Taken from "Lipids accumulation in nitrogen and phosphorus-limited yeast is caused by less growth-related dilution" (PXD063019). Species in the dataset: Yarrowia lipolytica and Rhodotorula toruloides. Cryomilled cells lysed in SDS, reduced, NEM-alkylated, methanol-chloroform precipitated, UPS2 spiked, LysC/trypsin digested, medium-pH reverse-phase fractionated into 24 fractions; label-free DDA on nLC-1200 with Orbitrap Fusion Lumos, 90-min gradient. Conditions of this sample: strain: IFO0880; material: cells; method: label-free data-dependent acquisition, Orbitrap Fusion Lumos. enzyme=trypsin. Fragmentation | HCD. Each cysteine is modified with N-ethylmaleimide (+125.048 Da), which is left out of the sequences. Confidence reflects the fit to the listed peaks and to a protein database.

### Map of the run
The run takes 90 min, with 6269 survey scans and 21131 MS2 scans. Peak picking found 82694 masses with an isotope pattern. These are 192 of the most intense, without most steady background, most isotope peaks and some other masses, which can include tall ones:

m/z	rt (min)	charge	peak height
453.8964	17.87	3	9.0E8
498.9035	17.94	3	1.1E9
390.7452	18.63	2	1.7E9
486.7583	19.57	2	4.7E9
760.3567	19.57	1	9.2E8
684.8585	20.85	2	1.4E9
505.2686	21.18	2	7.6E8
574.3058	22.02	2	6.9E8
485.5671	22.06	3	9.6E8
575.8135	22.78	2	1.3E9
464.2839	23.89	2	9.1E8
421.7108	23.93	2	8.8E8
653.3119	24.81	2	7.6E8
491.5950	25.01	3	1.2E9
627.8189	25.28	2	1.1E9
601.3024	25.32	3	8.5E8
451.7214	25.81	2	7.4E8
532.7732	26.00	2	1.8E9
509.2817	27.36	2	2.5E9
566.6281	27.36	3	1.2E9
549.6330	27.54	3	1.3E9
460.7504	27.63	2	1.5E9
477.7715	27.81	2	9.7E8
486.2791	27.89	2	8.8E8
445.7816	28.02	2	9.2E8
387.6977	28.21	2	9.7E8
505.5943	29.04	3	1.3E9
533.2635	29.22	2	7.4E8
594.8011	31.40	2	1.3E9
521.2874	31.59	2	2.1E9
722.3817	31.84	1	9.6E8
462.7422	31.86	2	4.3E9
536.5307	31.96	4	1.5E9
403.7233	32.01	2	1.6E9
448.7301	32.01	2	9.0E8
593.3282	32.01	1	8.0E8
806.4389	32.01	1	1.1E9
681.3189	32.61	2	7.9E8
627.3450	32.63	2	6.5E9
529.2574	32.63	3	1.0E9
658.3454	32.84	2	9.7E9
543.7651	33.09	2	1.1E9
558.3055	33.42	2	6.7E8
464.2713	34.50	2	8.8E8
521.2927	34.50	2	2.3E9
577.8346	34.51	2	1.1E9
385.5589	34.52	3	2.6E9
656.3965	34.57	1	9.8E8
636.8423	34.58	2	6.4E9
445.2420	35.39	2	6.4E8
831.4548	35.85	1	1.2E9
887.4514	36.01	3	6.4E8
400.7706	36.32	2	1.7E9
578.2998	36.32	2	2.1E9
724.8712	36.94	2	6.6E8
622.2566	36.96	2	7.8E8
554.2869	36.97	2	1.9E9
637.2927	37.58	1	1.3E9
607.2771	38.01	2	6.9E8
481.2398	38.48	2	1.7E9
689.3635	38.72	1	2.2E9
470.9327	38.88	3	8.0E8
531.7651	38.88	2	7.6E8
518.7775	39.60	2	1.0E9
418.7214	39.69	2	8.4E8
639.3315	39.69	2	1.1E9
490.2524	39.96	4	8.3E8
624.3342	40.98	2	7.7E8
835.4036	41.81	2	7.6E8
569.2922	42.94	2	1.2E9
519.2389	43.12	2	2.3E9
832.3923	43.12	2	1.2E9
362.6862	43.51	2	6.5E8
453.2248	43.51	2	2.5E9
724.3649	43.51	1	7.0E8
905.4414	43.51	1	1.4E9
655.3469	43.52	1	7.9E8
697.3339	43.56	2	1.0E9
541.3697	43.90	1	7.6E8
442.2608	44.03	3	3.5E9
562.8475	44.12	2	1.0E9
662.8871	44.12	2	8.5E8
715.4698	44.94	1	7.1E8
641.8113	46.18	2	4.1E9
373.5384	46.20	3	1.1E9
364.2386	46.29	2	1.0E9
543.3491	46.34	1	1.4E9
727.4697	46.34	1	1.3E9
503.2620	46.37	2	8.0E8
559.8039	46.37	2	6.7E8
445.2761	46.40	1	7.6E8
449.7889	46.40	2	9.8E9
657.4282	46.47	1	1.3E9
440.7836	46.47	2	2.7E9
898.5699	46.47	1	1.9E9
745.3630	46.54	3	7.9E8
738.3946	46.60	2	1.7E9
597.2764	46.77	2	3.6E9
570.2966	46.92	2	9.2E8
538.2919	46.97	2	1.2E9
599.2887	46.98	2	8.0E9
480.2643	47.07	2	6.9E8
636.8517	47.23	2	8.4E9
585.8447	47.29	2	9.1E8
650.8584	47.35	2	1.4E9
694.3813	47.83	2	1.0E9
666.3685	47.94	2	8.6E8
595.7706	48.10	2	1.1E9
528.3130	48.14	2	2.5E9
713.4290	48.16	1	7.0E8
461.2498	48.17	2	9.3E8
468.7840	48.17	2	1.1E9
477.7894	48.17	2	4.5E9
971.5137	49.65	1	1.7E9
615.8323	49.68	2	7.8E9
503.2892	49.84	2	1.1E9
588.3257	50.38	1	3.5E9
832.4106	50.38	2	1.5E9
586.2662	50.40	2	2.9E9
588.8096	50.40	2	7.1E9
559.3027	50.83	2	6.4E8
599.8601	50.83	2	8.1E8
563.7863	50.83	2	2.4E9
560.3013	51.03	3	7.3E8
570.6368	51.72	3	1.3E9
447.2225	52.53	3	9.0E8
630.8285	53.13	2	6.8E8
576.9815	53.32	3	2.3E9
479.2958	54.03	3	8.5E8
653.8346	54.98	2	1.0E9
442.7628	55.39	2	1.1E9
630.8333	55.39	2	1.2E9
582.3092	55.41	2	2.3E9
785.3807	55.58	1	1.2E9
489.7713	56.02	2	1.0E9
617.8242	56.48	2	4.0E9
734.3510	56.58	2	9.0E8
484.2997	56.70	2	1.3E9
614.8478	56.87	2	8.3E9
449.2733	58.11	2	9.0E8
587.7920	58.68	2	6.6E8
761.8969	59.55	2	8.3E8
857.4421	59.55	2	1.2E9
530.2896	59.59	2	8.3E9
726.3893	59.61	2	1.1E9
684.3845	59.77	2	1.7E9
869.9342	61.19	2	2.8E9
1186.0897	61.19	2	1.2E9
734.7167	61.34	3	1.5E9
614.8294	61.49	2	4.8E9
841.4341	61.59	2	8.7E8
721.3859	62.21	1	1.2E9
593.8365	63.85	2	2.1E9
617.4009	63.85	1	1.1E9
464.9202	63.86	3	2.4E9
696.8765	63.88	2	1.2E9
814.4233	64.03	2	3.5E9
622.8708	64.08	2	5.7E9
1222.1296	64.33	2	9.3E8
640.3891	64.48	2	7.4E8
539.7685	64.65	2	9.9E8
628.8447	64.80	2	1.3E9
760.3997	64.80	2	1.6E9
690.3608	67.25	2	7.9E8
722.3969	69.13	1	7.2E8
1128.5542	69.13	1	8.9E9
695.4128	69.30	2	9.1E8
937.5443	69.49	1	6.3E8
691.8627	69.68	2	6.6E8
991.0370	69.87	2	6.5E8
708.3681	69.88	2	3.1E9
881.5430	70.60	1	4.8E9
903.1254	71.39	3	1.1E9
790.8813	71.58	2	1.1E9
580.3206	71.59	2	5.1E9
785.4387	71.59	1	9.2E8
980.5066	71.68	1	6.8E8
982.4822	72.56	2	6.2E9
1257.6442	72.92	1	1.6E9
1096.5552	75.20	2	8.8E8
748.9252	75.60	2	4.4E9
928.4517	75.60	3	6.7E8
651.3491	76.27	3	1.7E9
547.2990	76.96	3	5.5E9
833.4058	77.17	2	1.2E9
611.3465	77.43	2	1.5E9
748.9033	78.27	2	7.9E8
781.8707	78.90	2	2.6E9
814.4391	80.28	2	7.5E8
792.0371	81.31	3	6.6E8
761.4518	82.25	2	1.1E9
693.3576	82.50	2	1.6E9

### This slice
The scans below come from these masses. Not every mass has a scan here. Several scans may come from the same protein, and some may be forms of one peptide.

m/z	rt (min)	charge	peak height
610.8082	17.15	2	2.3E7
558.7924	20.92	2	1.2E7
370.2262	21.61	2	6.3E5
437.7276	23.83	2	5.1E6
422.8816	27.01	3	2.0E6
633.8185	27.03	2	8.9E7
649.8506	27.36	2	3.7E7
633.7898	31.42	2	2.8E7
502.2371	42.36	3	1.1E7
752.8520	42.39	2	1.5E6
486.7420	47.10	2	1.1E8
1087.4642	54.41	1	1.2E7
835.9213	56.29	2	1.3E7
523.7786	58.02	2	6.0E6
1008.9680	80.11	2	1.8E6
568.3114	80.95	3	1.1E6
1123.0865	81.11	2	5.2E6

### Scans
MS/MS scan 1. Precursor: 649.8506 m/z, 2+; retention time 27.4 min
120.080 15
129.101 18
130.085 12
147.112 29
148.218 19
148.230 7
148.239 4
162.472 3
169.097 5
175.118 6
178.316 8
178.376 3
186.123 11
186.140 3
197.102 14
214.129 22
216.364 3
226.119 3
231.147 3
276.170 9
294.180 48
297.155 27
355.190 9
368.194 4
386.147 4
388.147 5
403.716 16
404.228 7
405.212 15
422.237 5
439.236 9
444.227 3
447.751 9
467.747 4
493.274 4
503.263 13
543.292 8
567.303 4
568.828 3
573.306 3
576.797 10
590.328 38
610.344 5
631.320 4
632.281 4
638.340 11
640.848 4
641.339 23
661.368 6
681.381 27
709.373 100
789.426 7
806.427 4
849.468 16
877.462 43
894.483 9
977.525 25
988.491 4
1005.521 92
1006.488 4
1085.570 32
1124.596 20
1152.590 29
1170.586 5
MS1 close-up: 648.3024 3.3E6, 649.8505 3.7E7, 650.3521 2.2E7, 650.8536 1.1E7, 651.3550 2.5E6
Proposed sequence: GRPGAAGAAPAQFK (almost certain, 99%)
Annotation: 120.080 imm. F, 129.101 y1-H2O, 130.085 y1-NH3, 147.112 y1, 169.097 internal AP, 197.102 b2-NH3, 214.129 b2, 226.119 internal PGA, 276.170 y2-H2O, 294.180 y2, 297.155 internal PAQ, 355.190 b9²⁺, 368.194 internal APAQ, 403.716 b10²⁺, 404.228 y3-H2O, 405.212 y3-NH3, 422.237 y3, 439.236 b5, 493.274 y4, 503.263 b12²⁺, 543.292 y12²⁺, 567.303 b7, 573.306 y5-NH3, 576.797 b13²⁺, 590.328 y5, 610.344 a8, 638.340 b8, 640.848 p-H2O²⁺, 641.339 p-NH3²⁺, 661.368 y6, 681.381 a9, 709.373 b9, 789.426 y8, 806.427 b10, 849.468 a11, 877.462 b11, 977.525 a12, 988.491 b12-NH3, 1005.521 b12, 1085.570 y12, 1124.596 a13, 1152.590 b13

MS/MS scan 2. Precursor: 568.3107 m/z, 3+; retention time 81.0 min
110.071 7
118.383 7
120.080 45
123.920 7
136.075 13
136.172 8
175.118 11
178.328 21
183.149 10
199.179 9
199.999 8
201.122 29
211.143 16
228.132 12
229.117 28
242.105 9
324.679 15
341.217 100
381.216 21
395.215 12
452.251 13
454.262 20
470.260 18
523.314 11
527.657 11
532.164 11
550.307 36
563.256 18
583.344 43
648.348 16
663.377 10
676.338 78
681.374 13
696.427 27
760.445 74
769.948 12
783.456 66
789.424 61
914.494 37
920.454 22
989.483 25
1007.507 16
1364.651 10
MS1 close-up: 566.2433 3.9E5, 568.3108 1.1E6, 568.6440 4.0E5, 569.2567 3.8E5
Proposed sequence: GREGYILMSLIEPPK (almost certain, 99%)
Annotation: 136.075 imm. Y, 201.122 internal SL, 341.217 y3, 395.215 b7²⁺, 452.251 y4-H2O, 470.260 y4, 563.256 b5, 583.344 y5, 648.348 a6, 676.338 b6, 696.427 y6, 783.456 y7, 789.424 b7, 914.494 y8, 920.454 b8, 989.483 b9-H2O

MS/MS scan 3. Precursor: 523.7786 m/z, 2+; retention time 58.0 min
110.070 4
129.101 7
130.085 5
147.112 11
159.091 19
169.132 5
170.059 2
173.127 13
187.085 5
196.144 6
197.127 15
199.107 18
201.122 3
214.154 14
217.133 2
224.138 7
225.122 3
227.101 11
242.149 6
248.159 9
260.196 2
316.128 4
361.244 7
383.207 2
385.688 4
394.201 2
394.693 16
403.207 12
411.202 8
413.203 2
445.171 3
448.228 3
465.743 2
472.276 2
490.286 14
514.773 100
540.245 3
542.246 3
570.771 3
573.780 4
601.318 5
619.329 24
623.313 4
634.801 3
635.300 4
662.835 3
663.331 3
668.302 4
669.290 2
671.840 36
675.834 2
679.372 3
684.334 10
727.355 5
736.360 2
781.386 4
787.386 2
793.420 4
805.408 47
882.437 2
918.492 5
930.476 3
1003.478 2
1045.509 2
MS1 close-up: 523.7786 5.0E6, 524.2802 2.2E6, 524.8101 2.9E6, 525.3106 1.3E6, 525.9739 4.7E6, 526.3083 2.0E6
Proposed sequence: QLWEELTK (almost certain, 99%)
Annotation: 129.101 y1-H2O, 130.085 y1-NH3, 147.112 y1, 159.091 imm. W, 214.154 a2, 224.138 b2-H2O, 225.122 b2-NH3, 242.149 b2, 248.159 y2, 316.128 internal WE, 361.244 y3, 394.201 y6-H2O²⁺, 394.693 y6-NH3²⁺, 403.207 y6²⁺, 411.202 b3-NH3, 445.171 internal WEE, 472.276 y4-H2O, 490.286 y4, 514.773 p-H2O²⁺, 540.245 b4-NH3, 601.318 y5-H2O, 619.329 y5, 668.302 b5-H2O, 669.290 b5-NH3, 781.386 b6-H2O, 805.408 y6, 882.437 b7-H2O, 918.492 y7

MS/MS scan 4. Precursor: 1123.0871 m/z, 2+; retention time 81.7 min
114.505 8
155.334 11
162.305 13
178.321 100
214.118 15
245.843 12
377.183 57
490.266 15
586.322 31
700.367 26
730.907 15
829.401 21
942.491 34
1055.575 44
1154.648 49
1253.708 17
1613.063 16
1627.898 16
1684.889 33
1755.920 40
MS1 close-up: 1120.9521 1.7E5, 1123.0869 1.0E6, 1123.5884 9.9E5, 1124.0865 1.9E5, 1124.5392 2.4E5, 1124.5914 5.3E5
Proposed sequence: VNYIAGSSEAVVLLENPADVGK (almost certain, 99%)
Annotation: 214.118 b2, 377.183 b3, 490.266 b4, 586.322 y6, 700.367 y7, 829.401 y8, 942.491 y9, 1055.575 y10, 1154.648 y11, 1253.708 y12, 1684.889 y17, 1755.920 y18

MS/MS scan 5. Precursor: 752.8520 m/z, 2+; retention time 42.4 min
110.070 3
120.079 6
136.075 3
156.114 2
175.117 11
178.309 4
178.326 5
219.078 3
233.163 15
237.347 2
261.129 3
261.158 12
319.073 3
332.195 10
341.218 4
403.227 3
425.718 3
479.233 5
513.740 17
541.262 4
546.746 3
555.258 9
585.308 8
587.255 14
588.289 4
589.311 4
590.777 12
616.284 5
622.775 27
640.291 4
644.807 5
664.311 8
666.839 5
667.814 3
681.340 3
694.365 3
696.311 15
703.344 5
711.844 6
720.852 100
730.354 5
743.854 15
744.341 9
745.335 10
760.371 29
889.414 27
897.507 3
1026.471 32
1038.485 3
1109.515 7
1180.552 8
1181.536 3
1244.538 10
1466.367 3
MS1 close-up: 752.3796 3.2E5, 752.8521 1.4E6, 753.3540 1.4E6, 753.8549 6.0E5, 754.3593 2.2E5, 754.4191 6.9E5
Proposed sequence: LFAM(+15.99)HEGNWVER (almost certain, 99%)
Annotation: 110.070 imm. H, 120.079 imm. F, 175.117 y1, 219.078 internal AM(+15.99), 233.163 a2, 261.158 b2, 332.195 b3, 403.227 y3, 479.233 b4, 513.740 y8²⁺, 555.258 y9-CH4SO²⁺, 587.255 y9²⁺, 589.311 y4, 590.777 y10-CH4SO²⁺, 616.284 b5, 622.775 y10²⁺, 664.311 y11-CH4SO²⁺, 696.311 y11²⁺, 703.344 y5, 720.852 p-CH4SO²⁺, 743.854 p-H2O²⁺, 744.341 p-NH3²⁺, 745.335 b6, 760.371 y6, 889.414 y7, 1026.471 y8, 1180.552 y10-CH4SO, 1244.538 y10

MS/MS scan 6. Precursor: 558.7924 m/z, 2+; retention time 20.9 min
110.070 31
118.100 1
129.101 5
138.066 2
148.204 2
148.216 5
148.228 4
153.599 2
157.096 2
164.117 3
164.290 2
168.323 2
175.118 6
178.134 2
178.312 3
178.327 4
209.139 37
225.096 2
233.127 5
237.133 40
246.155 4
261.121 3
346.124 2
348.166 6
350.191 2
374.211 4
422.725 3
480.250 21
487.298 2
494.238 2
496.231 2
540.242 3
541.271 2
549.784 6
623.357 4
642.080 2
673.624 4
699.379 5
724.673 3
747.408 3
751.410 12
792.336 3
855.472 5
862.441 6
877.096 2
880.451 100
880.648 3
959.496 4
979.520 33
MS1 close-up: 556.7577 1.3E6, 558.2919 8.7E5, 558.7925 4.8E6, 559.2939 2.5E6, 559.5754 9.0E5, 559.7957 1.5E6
Proposed sequence: HVEQTYIAR (almost certain, 99%)
Annotation: 110.070 imm. H, 175.118 y1, 209.139 a2, 237.133 b2, 246.155 y2, 348.166 b3-H2O, 494.238 b4, 549.784 p-H2O²⁺, 623.357 y5, 751.410 y6, 862.441 y7-H2O, 880.451 y7, 979.520 y8

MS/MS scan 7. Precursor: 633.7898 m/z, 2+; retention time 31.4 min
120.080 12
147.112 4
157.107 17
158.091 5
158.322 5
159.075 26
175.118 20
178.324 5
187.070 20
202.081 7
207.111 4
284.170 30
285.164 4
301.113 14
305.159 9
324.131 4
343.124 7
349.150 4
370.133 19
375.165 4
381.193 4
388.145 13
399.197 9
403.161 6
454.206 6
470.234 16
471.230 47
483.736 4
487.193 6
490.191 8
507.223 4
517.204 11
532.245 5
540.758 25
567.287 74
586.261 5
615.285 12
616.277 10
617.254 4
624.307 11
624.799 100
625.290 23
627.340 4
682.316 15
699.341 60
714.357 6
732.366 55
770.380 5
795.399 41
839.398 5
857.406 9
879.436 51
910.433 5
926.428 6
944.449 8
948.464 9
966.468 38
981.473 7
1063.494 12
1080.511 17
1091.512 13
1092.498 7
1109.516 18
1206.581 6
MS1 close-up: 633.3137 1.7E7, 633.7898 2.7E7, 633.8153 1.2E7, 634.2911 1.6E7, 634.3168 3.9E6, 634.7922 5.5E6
Proposed sequence: DANSFVYADHK (almost certain, 99%)
Annotation: 120.080 imm. F, 147.112 y1, 159.075 a2, 187.070 b2, 202.081 internal NS, 284.170 y2, 301.113 b3, 324.131 internal ADH, 349.150 internal NSF, 370.133 b4-H2O, 381.193 y3-H2O, 388.145 b4, 399.197 y3, 470.234 y4, 483.736 y8²⁺, 487.193 internal YADH, 517.204 b5-H2O, 532.245 y9-NH3²⁺, 540.758 y9²⁺, 615.285 y5-H2O, 616.277 b6-H2O, 617.254 b6-NH3, 714.357 y6-H2O, 732.366 y6, 879.436 y7, 948.464 y8-H2O, 966.468 y8, 1063.494 y9-NH3, 1080.511 y9

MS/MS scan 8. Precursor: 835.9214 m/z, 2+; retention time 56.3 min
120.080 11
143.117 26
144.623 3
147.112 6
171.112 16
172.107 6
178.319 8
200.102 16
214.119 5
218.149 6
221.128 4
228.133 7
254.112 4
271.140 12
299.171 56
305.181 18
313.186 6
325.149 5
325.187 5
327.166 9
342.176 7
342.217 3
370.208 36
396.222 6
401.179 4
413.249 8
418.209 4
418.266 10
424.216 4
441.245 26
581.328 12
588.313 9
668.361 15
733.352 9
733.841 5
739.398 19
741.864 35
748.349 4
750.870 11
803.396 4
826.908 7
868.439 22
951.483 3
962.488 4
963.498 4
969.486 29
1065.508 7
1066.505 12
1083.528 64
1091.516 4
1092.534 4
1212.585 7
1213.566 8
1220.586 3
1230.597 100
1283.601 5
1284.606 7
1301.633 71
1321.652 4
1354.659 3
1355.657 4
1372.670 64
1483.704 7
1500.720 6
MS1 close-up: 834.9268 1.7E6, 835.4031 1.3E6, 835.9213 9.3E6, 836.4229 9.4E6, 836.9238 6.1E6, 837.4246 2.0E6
Proposed sequence: AVQAAFNTEASYLSAK (almost certain, 99%)
Annotation: 120.080 imm. F, 143.117 a2, 147.112 y1, 171.112 b2, 172.107 internal QA-CO, 200.102 internal QA, 218.149 y2, 228.133 internal VQ, 271.140 internal QAA, 299.171 b3, 305.181 y3, 370.208 b4, 413.249 a5, 418.209 internal QAAF, 418.266 y4, 424.216 b5-NH3, 441.245 b5, 581.328 y5, 588.313 b6, 668.361 y6, 739.398 y7, 741.864 y14-H2O²⁺, 750.870 y14²⁺, 803.396 b8, 826.908 p-H2O²⁺, 868.439 y8, 951.483 y9-H2O, 969.486 y9, 1065.508 y10-H2O, 1066.505 y10-NH3, 1083.528 y10, 1212.585 y11-H2O, 1213.566 y11-NH3, 1230.597 y11, 1284.606 y12-NH3, 1301.633 y12, 1354.659 y13-H2O, 1355.657 y13-H2O 13C, 1372.670 y13, 1483.704 y14-NH3, 1500.720 y14

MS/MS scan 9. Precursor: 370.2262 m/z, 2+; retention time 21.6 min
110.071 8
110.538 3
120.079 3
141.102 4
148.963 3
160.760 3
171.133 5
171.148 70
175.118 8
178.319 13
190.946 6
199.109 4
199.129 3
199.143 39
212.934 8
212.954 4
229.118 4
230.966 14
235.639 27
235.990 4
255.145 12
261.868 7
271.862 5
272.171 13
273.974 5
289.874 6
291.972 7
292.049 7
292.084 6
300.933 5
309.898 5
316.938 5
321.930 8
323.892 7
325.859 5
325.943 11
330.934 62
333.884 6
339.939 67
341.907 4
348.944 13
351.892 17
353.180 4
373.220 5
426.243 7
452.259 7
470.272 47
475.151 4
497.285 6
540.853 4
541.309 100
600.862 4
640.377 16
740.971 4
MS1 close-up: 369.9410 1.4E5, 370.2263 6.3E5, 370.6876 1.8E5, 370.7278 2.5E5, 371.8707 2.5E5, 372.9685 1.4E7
Proposed sequence: VVAPTPR (almost certain, 98%)
Annotation: 171.148 a2, 175.118 y1, 199.109 internal PT, 199.143 b2, 235.639 y4²⁺, 255.145 y2-NH3, 272.171 y2, 373.220 y3, 452.259 y4-H2O, 470.272 y4, 541.309 y5, 640.377 y6

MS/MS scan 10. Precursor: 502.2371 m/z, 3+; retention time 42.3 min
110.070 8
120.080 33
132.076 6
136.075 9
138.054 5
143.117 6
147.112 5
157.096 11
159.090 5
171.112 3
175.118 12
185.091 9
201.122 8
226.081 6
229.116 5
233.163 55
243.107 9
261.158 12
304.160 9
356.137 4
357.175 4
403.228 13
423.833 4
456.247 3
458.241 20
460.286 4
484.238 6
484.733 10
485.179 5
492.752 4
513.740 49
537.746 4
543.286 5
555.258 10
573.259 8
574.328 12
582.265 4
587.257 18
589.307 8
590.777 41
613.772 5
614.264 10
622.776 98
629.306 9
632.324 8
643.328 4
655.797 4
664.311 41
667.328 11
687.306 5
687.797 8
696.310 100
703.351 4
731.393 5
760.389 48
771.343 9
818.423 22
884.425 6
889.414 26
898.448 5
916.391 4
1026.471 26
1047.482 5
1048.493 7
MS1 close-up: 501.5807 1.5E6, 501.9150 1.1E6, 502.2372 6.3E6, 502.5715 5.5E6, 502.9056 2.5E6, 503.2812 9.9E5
The same neutral mass as scan 5, in a different charge state and at about the same time. Recurring here: that scan's y4, y5, y7, y8, y8²⁺, y9²⁺, y10²⁺ and y11²⁺.
Proposed sequence: LFAM(+15.99)HEGNWVER (almost certain, 99%)
Annotation: 110.070 imm. H, 120.080 imm. F, 159.090 imm. W, 175.118 y1, 201.122 internal VE-CO, 229.116 internal VE, 233.163 a2, 261.158 b2, 304.160 y2, 356.137 internal AM(+15.99)H, 403.228 y3, 485.179 internal AM(+15.99)HE, 513.740 y8²⁺, 555.258 y9-CH4SO²⁺, 587.257 y9²⁺, 589.307 y4, 590.777 y10-CH4SO²⁺, 613.772 y10-H2O²⁺, 614.264 y10-NH3²⁺, 622.776 y10²⁺, 664.311 y11-CH4SO²⁺, 687.306 y11-H2O²⁺, 687.797 y11-NH3²⁺, 696.310 y11²⁺, 703.351 y5, 889.414 y7, 916.391 b8, 1026.471 y8

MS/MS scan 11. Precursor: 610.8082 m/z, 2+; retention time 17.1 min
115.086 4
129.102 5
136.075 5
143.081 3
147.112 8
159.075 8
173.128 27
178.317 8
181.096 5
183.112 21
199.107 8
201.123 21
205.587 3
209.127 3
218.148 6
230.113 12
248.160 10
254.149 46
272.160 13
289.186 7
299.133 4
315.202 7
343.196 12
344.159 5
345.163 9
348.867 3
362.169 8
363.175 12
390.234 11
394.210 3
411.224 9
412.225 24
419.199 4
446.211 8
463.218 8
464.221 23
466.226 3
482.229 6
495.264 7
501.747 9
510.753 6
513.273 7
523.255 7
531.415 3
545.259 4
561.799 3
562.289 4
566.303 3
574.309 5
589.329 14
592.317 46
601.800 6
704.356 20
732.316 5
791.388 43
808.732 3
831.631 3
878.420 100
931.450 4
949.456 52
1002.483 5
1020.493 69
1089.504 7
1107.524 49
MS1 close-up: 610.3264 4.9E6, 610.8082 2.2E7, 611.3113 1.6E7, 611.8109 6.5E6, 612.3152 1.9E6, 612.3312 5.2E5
Proposed sequence: ISAASSDAQTAAK (almost certain, 99%)
Annotation: 115.086 internal AA-CO, 129.102 y1-H2O, 143.081 internal AA, 147.112 y1, 159.075 internal SA, 173.128 a2, 183.112 b2-H2O, 201.123 b2, 218.148 y2, 230.113 internal QT, 254.149 b3-H2O, 272.160 b3, 289.186 y3, 315.202 a4, 343.196 b4, 390.234 y4, 466.226 y10-H2O²⁺, 501.747 y11-H2O²⁺, 510.753 y11²⁺, 545.259 y12-H2O²⁺, 589.329 y6, 601.800 p-H2O²⁺, 704.356 y7, 791.388 y8, 878.420 y9, 931.450 y10-H2O, 949.456 y10, 1002.483 y11-H2O, 1020.493 y11, 1107.524 y12

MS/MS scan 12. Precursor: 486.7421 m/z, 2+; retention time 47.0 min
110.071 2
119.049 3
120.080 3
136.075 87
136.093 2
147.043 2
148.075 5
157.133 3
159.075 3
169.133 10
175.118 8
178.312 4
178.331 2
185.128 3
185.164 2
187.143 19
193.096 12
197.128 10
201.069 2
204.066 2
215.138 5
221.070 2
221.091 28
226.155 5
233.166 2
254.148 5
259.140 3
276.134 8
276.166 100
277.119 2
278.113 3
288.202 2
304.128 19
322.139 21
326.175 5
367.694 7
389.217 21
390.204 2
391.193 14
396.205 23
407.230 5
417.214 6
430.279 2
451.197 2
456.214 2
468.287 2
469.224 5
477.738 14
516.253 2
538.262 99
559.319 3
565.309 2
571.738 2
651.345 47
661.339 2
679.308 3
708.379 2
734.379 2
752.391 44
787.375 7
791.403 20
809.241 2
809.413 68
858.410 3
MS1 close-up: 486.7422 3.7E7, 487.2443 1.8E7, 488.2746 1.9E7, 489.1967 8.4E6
Proposed sequence: YGTIFDTR (almost certain, 99%)
Annotation: 120.080 imm. F, 136.075 imm. Y, 159.075 internal GT, 175.118 y1, 187.143 internal TI-CO, 193.096 a2, 197.128 internal TI-H2O, 215.138 internal TI, 221.091 b2, 259.140 y2-NH3, 276.166 y2, 304.128 b3-H2O, 322.139 b3, 326.175 y5²⁺, 367.694 y6-H2O²⁺, 391.193 y3, 396.205 y7-H2O²⁺, 417.214 b4-H2O, 477.738 p-H2O²⁺, 538.262 y4, 651.345 y5, 679.308 b6-H2O, 734.379 y6-H2O, 752.391 y6, 791.403 y7-H2O, 809.413 y7

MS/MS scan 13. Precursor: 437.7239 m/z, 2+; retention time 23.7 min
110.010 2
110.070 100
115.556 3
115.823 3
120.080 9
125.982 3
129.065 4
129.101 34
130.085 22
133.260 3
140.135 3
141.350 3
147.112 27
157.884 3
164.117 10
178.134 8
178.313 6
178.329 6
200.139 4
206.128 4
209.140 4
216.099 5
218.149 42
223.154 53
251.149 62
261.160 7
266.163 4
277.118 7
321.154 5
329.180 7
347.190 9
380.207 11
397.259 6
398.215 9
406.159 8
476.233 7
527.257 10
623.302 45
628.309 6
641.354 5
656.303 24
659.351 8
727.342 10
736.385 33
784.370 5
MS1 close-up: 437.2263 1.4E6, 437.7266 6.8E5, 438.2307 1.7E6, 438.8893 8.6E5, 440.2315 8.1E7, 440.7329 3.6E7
Proposed sequence: HLFEEAK isolated at M+1 (highly likely, 90%)
Annotation: 110.070 imm. H, 120.080 imm. F, 129.101 y1-H2O, 130.085 y1-NH3, 147.112 y1, 200.139 y2-H2O, 218.149 y2, 223.154 a2, 251.149 b2, 261.160 internal LF, 277.118 internal FE, 329.180 y3-H2O, 347.190 y3, 380.207 b3-H2O, 398.215 b3, 406.159 internal FEE, 476.233 y4, 527.257 b4, 623.302 y5, 628.309 a5, 656.303 b5, 727.342 b6, 736.385 y6

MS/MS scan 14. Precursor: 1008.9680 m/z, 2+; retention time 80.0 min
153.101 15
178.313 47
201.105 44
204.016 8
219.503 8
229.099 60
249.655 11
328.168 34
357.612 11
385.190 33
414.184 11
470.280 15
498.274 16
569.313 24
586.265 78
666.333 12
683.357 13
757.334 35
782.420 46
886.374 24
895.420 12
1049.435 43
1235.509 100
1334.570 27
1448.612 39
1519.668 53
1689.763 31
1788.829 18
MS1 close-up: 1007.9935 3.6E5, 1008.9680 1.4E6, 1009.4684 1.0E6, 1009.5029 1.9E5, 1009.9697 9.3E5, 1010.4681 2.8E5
Proposed sequence: PMVGIANVWYEGNPCNK (almost certain, 99%)
Annotation: 201.105 a2, 229.099 b2, 328.168 b3, 385.190 b4, 470.280 a5, 498.274 b5, 569.313 b6, 586.265 y4, 666.333 b7-NH3, 683.357 b7, 757.334 y6, 782.420 b8, 886.374 y7, 1049.435 y8, 1235.509 y9, 1334.570 y10, 1448.612 y11, 1519.668 y12, 1689.763 y14, 1788.829 y15

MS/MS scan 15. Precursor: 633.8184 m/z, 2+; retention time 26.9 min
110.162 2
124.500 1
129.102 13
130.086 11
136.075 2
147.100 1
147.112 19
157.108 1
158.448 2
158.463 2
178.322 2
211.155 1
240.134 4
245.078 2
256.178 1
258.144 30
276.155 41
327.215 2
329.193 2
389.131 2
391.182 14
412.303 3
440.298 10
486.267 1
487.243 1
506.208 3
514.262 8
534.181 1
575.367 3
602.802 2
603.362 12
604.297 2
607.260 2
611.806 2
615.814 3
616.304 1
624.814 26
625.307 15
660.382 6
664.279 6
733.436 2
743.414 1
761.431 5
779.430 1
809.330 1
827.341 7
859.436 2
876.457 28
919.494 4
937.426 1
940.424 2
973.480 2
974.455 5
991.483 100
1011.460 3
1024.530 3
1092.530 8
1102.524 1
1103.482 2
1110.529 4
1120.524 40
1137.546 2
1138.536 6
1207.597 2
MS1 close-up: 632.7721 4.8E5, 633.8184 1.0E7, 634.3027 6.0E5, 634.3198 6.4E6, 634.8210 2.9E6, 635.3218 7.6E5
Proposed sequence: RVALYGTDDEK (almost certain, 99%)
Annotation: 129.102 y1-H2O, 130.086 y1-NH3, 136.075 imm. Y, 147.112 y1, 245.078 internal DE, 256.178 b2, 258.144 y2-H2O, 276.155 y2, 327.215 b3, 389.131 internal GTDD, 391.182 y3, 412.303 a4, 440.298 b4, 487.243 b9-H2O²⁺, 506.208 y4, 575.367 a5, 603.362 b5, 607.260 y5, 624.814 p-H2O²⁺, 625.307 p-NH3²⁺, 660.382 b6, 664.279 y6, 733.436 a7, 743.414 b7-H2O, 761.431 b7, 809.330 y7-H2O, 827.341 y7, 859.436 b8-NH3, 876.457 b8, 940.424 y8, 973.480 b9-H2O, 974.455 b9-NH3, 991.483 b9, 1011.460 y9, 1092.530 y10-H2O, 1102.524 b10-H2O, 1110.529 y10, 1120.524 b10

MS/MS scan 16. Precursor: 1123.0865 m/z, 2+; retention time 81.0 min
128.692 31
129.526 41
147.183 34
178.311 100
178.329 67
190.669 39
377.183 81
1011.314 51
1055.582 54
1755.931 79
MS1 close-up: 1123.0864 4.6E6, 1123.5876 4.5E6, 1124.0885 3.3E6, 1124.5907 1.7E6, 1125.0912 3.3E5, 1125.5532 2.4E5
Same precursor as scan 4. The peaks in common include that scan's b3, y10 and y18.
Proposed sequence: VNYIAGSSEAVVLLENPADVGK (about even, 60%)
Annotation: 377.183 b3, 1055.582 y10, 1755.931 y18

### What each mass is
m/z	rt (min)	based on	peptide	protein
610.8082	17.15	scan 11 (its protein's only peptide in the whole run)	ISAASSDAQTAAK	RHTO0S11e06920g1_1 (A0A061BDK9) (rests on one peptide)
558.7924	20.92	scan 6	HVEQTYIAR	Signal recognition particle subunit SRP68 (A0A0K3CEU5)
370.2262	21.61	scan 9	VVAPTPR	Proteophosphoglycan ppg4 (A0A0K3CK07)
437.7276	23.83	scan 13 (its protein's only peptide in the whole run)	HLFEEAK isolated at M+1	Glutathione synthetase (A0A2T0A1D6) (rests on one peptide)
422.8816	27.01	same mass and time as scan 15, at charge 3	RVALYGTDDEK	Pre-mRNA-splicing factor SYF1 (A0A0K3CGZ9)
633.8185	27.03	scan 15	RVALYGTDDEK	Pre-mRNA-splicing factor SYF1 (A0A0K3CGZ9)
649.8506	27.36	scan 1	GRPGAAGAAPAQFK	Ras family-domain containing protein (A0A2T0A586)
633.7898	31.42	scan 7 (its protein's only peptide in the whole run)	DANSFVYADHK	Pre-mRNA-splicing factor SYF2 (A0A061BJ84) (rests on one peptide)
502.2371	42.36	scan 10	LFAM(+15.99)HEGNWVER	Proteophosphoglycan ppg4 (A0A0K3CK07)
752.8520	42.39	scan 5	LFAM(+15.99)HEGNWVER	Proteophosphoglycan ppg4 (A0A0K3CK07)
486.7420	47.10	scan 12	YGTIFDTR	U4/U6 snRNA-associated-splicing factor PRP24 (A0A2S9ZXG1)
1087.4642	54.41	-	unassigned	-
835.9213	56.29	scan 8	AVQAAFNTEASYLSAK	Pre-mRNA-splicing factor SYF1 (A0A0K3CGZ9)
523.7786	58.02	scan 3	QLWEELTK	U4/U6 snRNA-associated-splicing factor PRP24 (A0A2S9ZXG1)
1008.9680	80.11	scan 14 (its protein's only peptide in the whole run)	PMVGIANVWYEGNPCNK	dihydroxy-acid dehydratase (A0A2T0A2X4) (rests on one peptide)
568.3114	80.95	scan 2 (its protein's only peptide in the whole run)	GREGYILMSLIEPPK	Glutathione synthetase (A0A2T0A1D6) (rests on one peptide)
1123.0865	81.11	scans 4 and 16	VNYIAGSSEAVVLLENPADVGK	U4/U6 snRNA-associated-splicing factor PRP24 (A0A2S9ZXG1)

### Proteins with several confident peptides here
- Scans 2 and 13: 2 peptides of Glutathione synthetase (AAT19DRAFT_9929, A0A2T0A1D6). These scans cover residues 58-64 and 433-447 of its 527 residues.
- Scans 3, 4 and 12: 3 peptides of U4/U6 snRNA-associated-splicing factor PRP24 (AAT19DRAFT_11173, A0A2S9ZXG1). These scans cover residues 462-469, 719-726 and 911-932 of its 1049 residues. Scan 16 may belong here too.
- Scans 5, 9 and 10: 2 peptides of Proteophosphoglycan ppg4 (FGENESH: predicted gene_9.214, A0A0K3CK07). These scans cover residues 632-638 and 1262-1273 of its 1360 residues.
- Scans 8 and 15: 2 peptides of Pre-mRNA-splicing factor SYF1 (FGENESH: predicted gene_4.98, A0A0K3CGZ9). These scans cover residues 543-553 and 918-933 of its 1017 residues.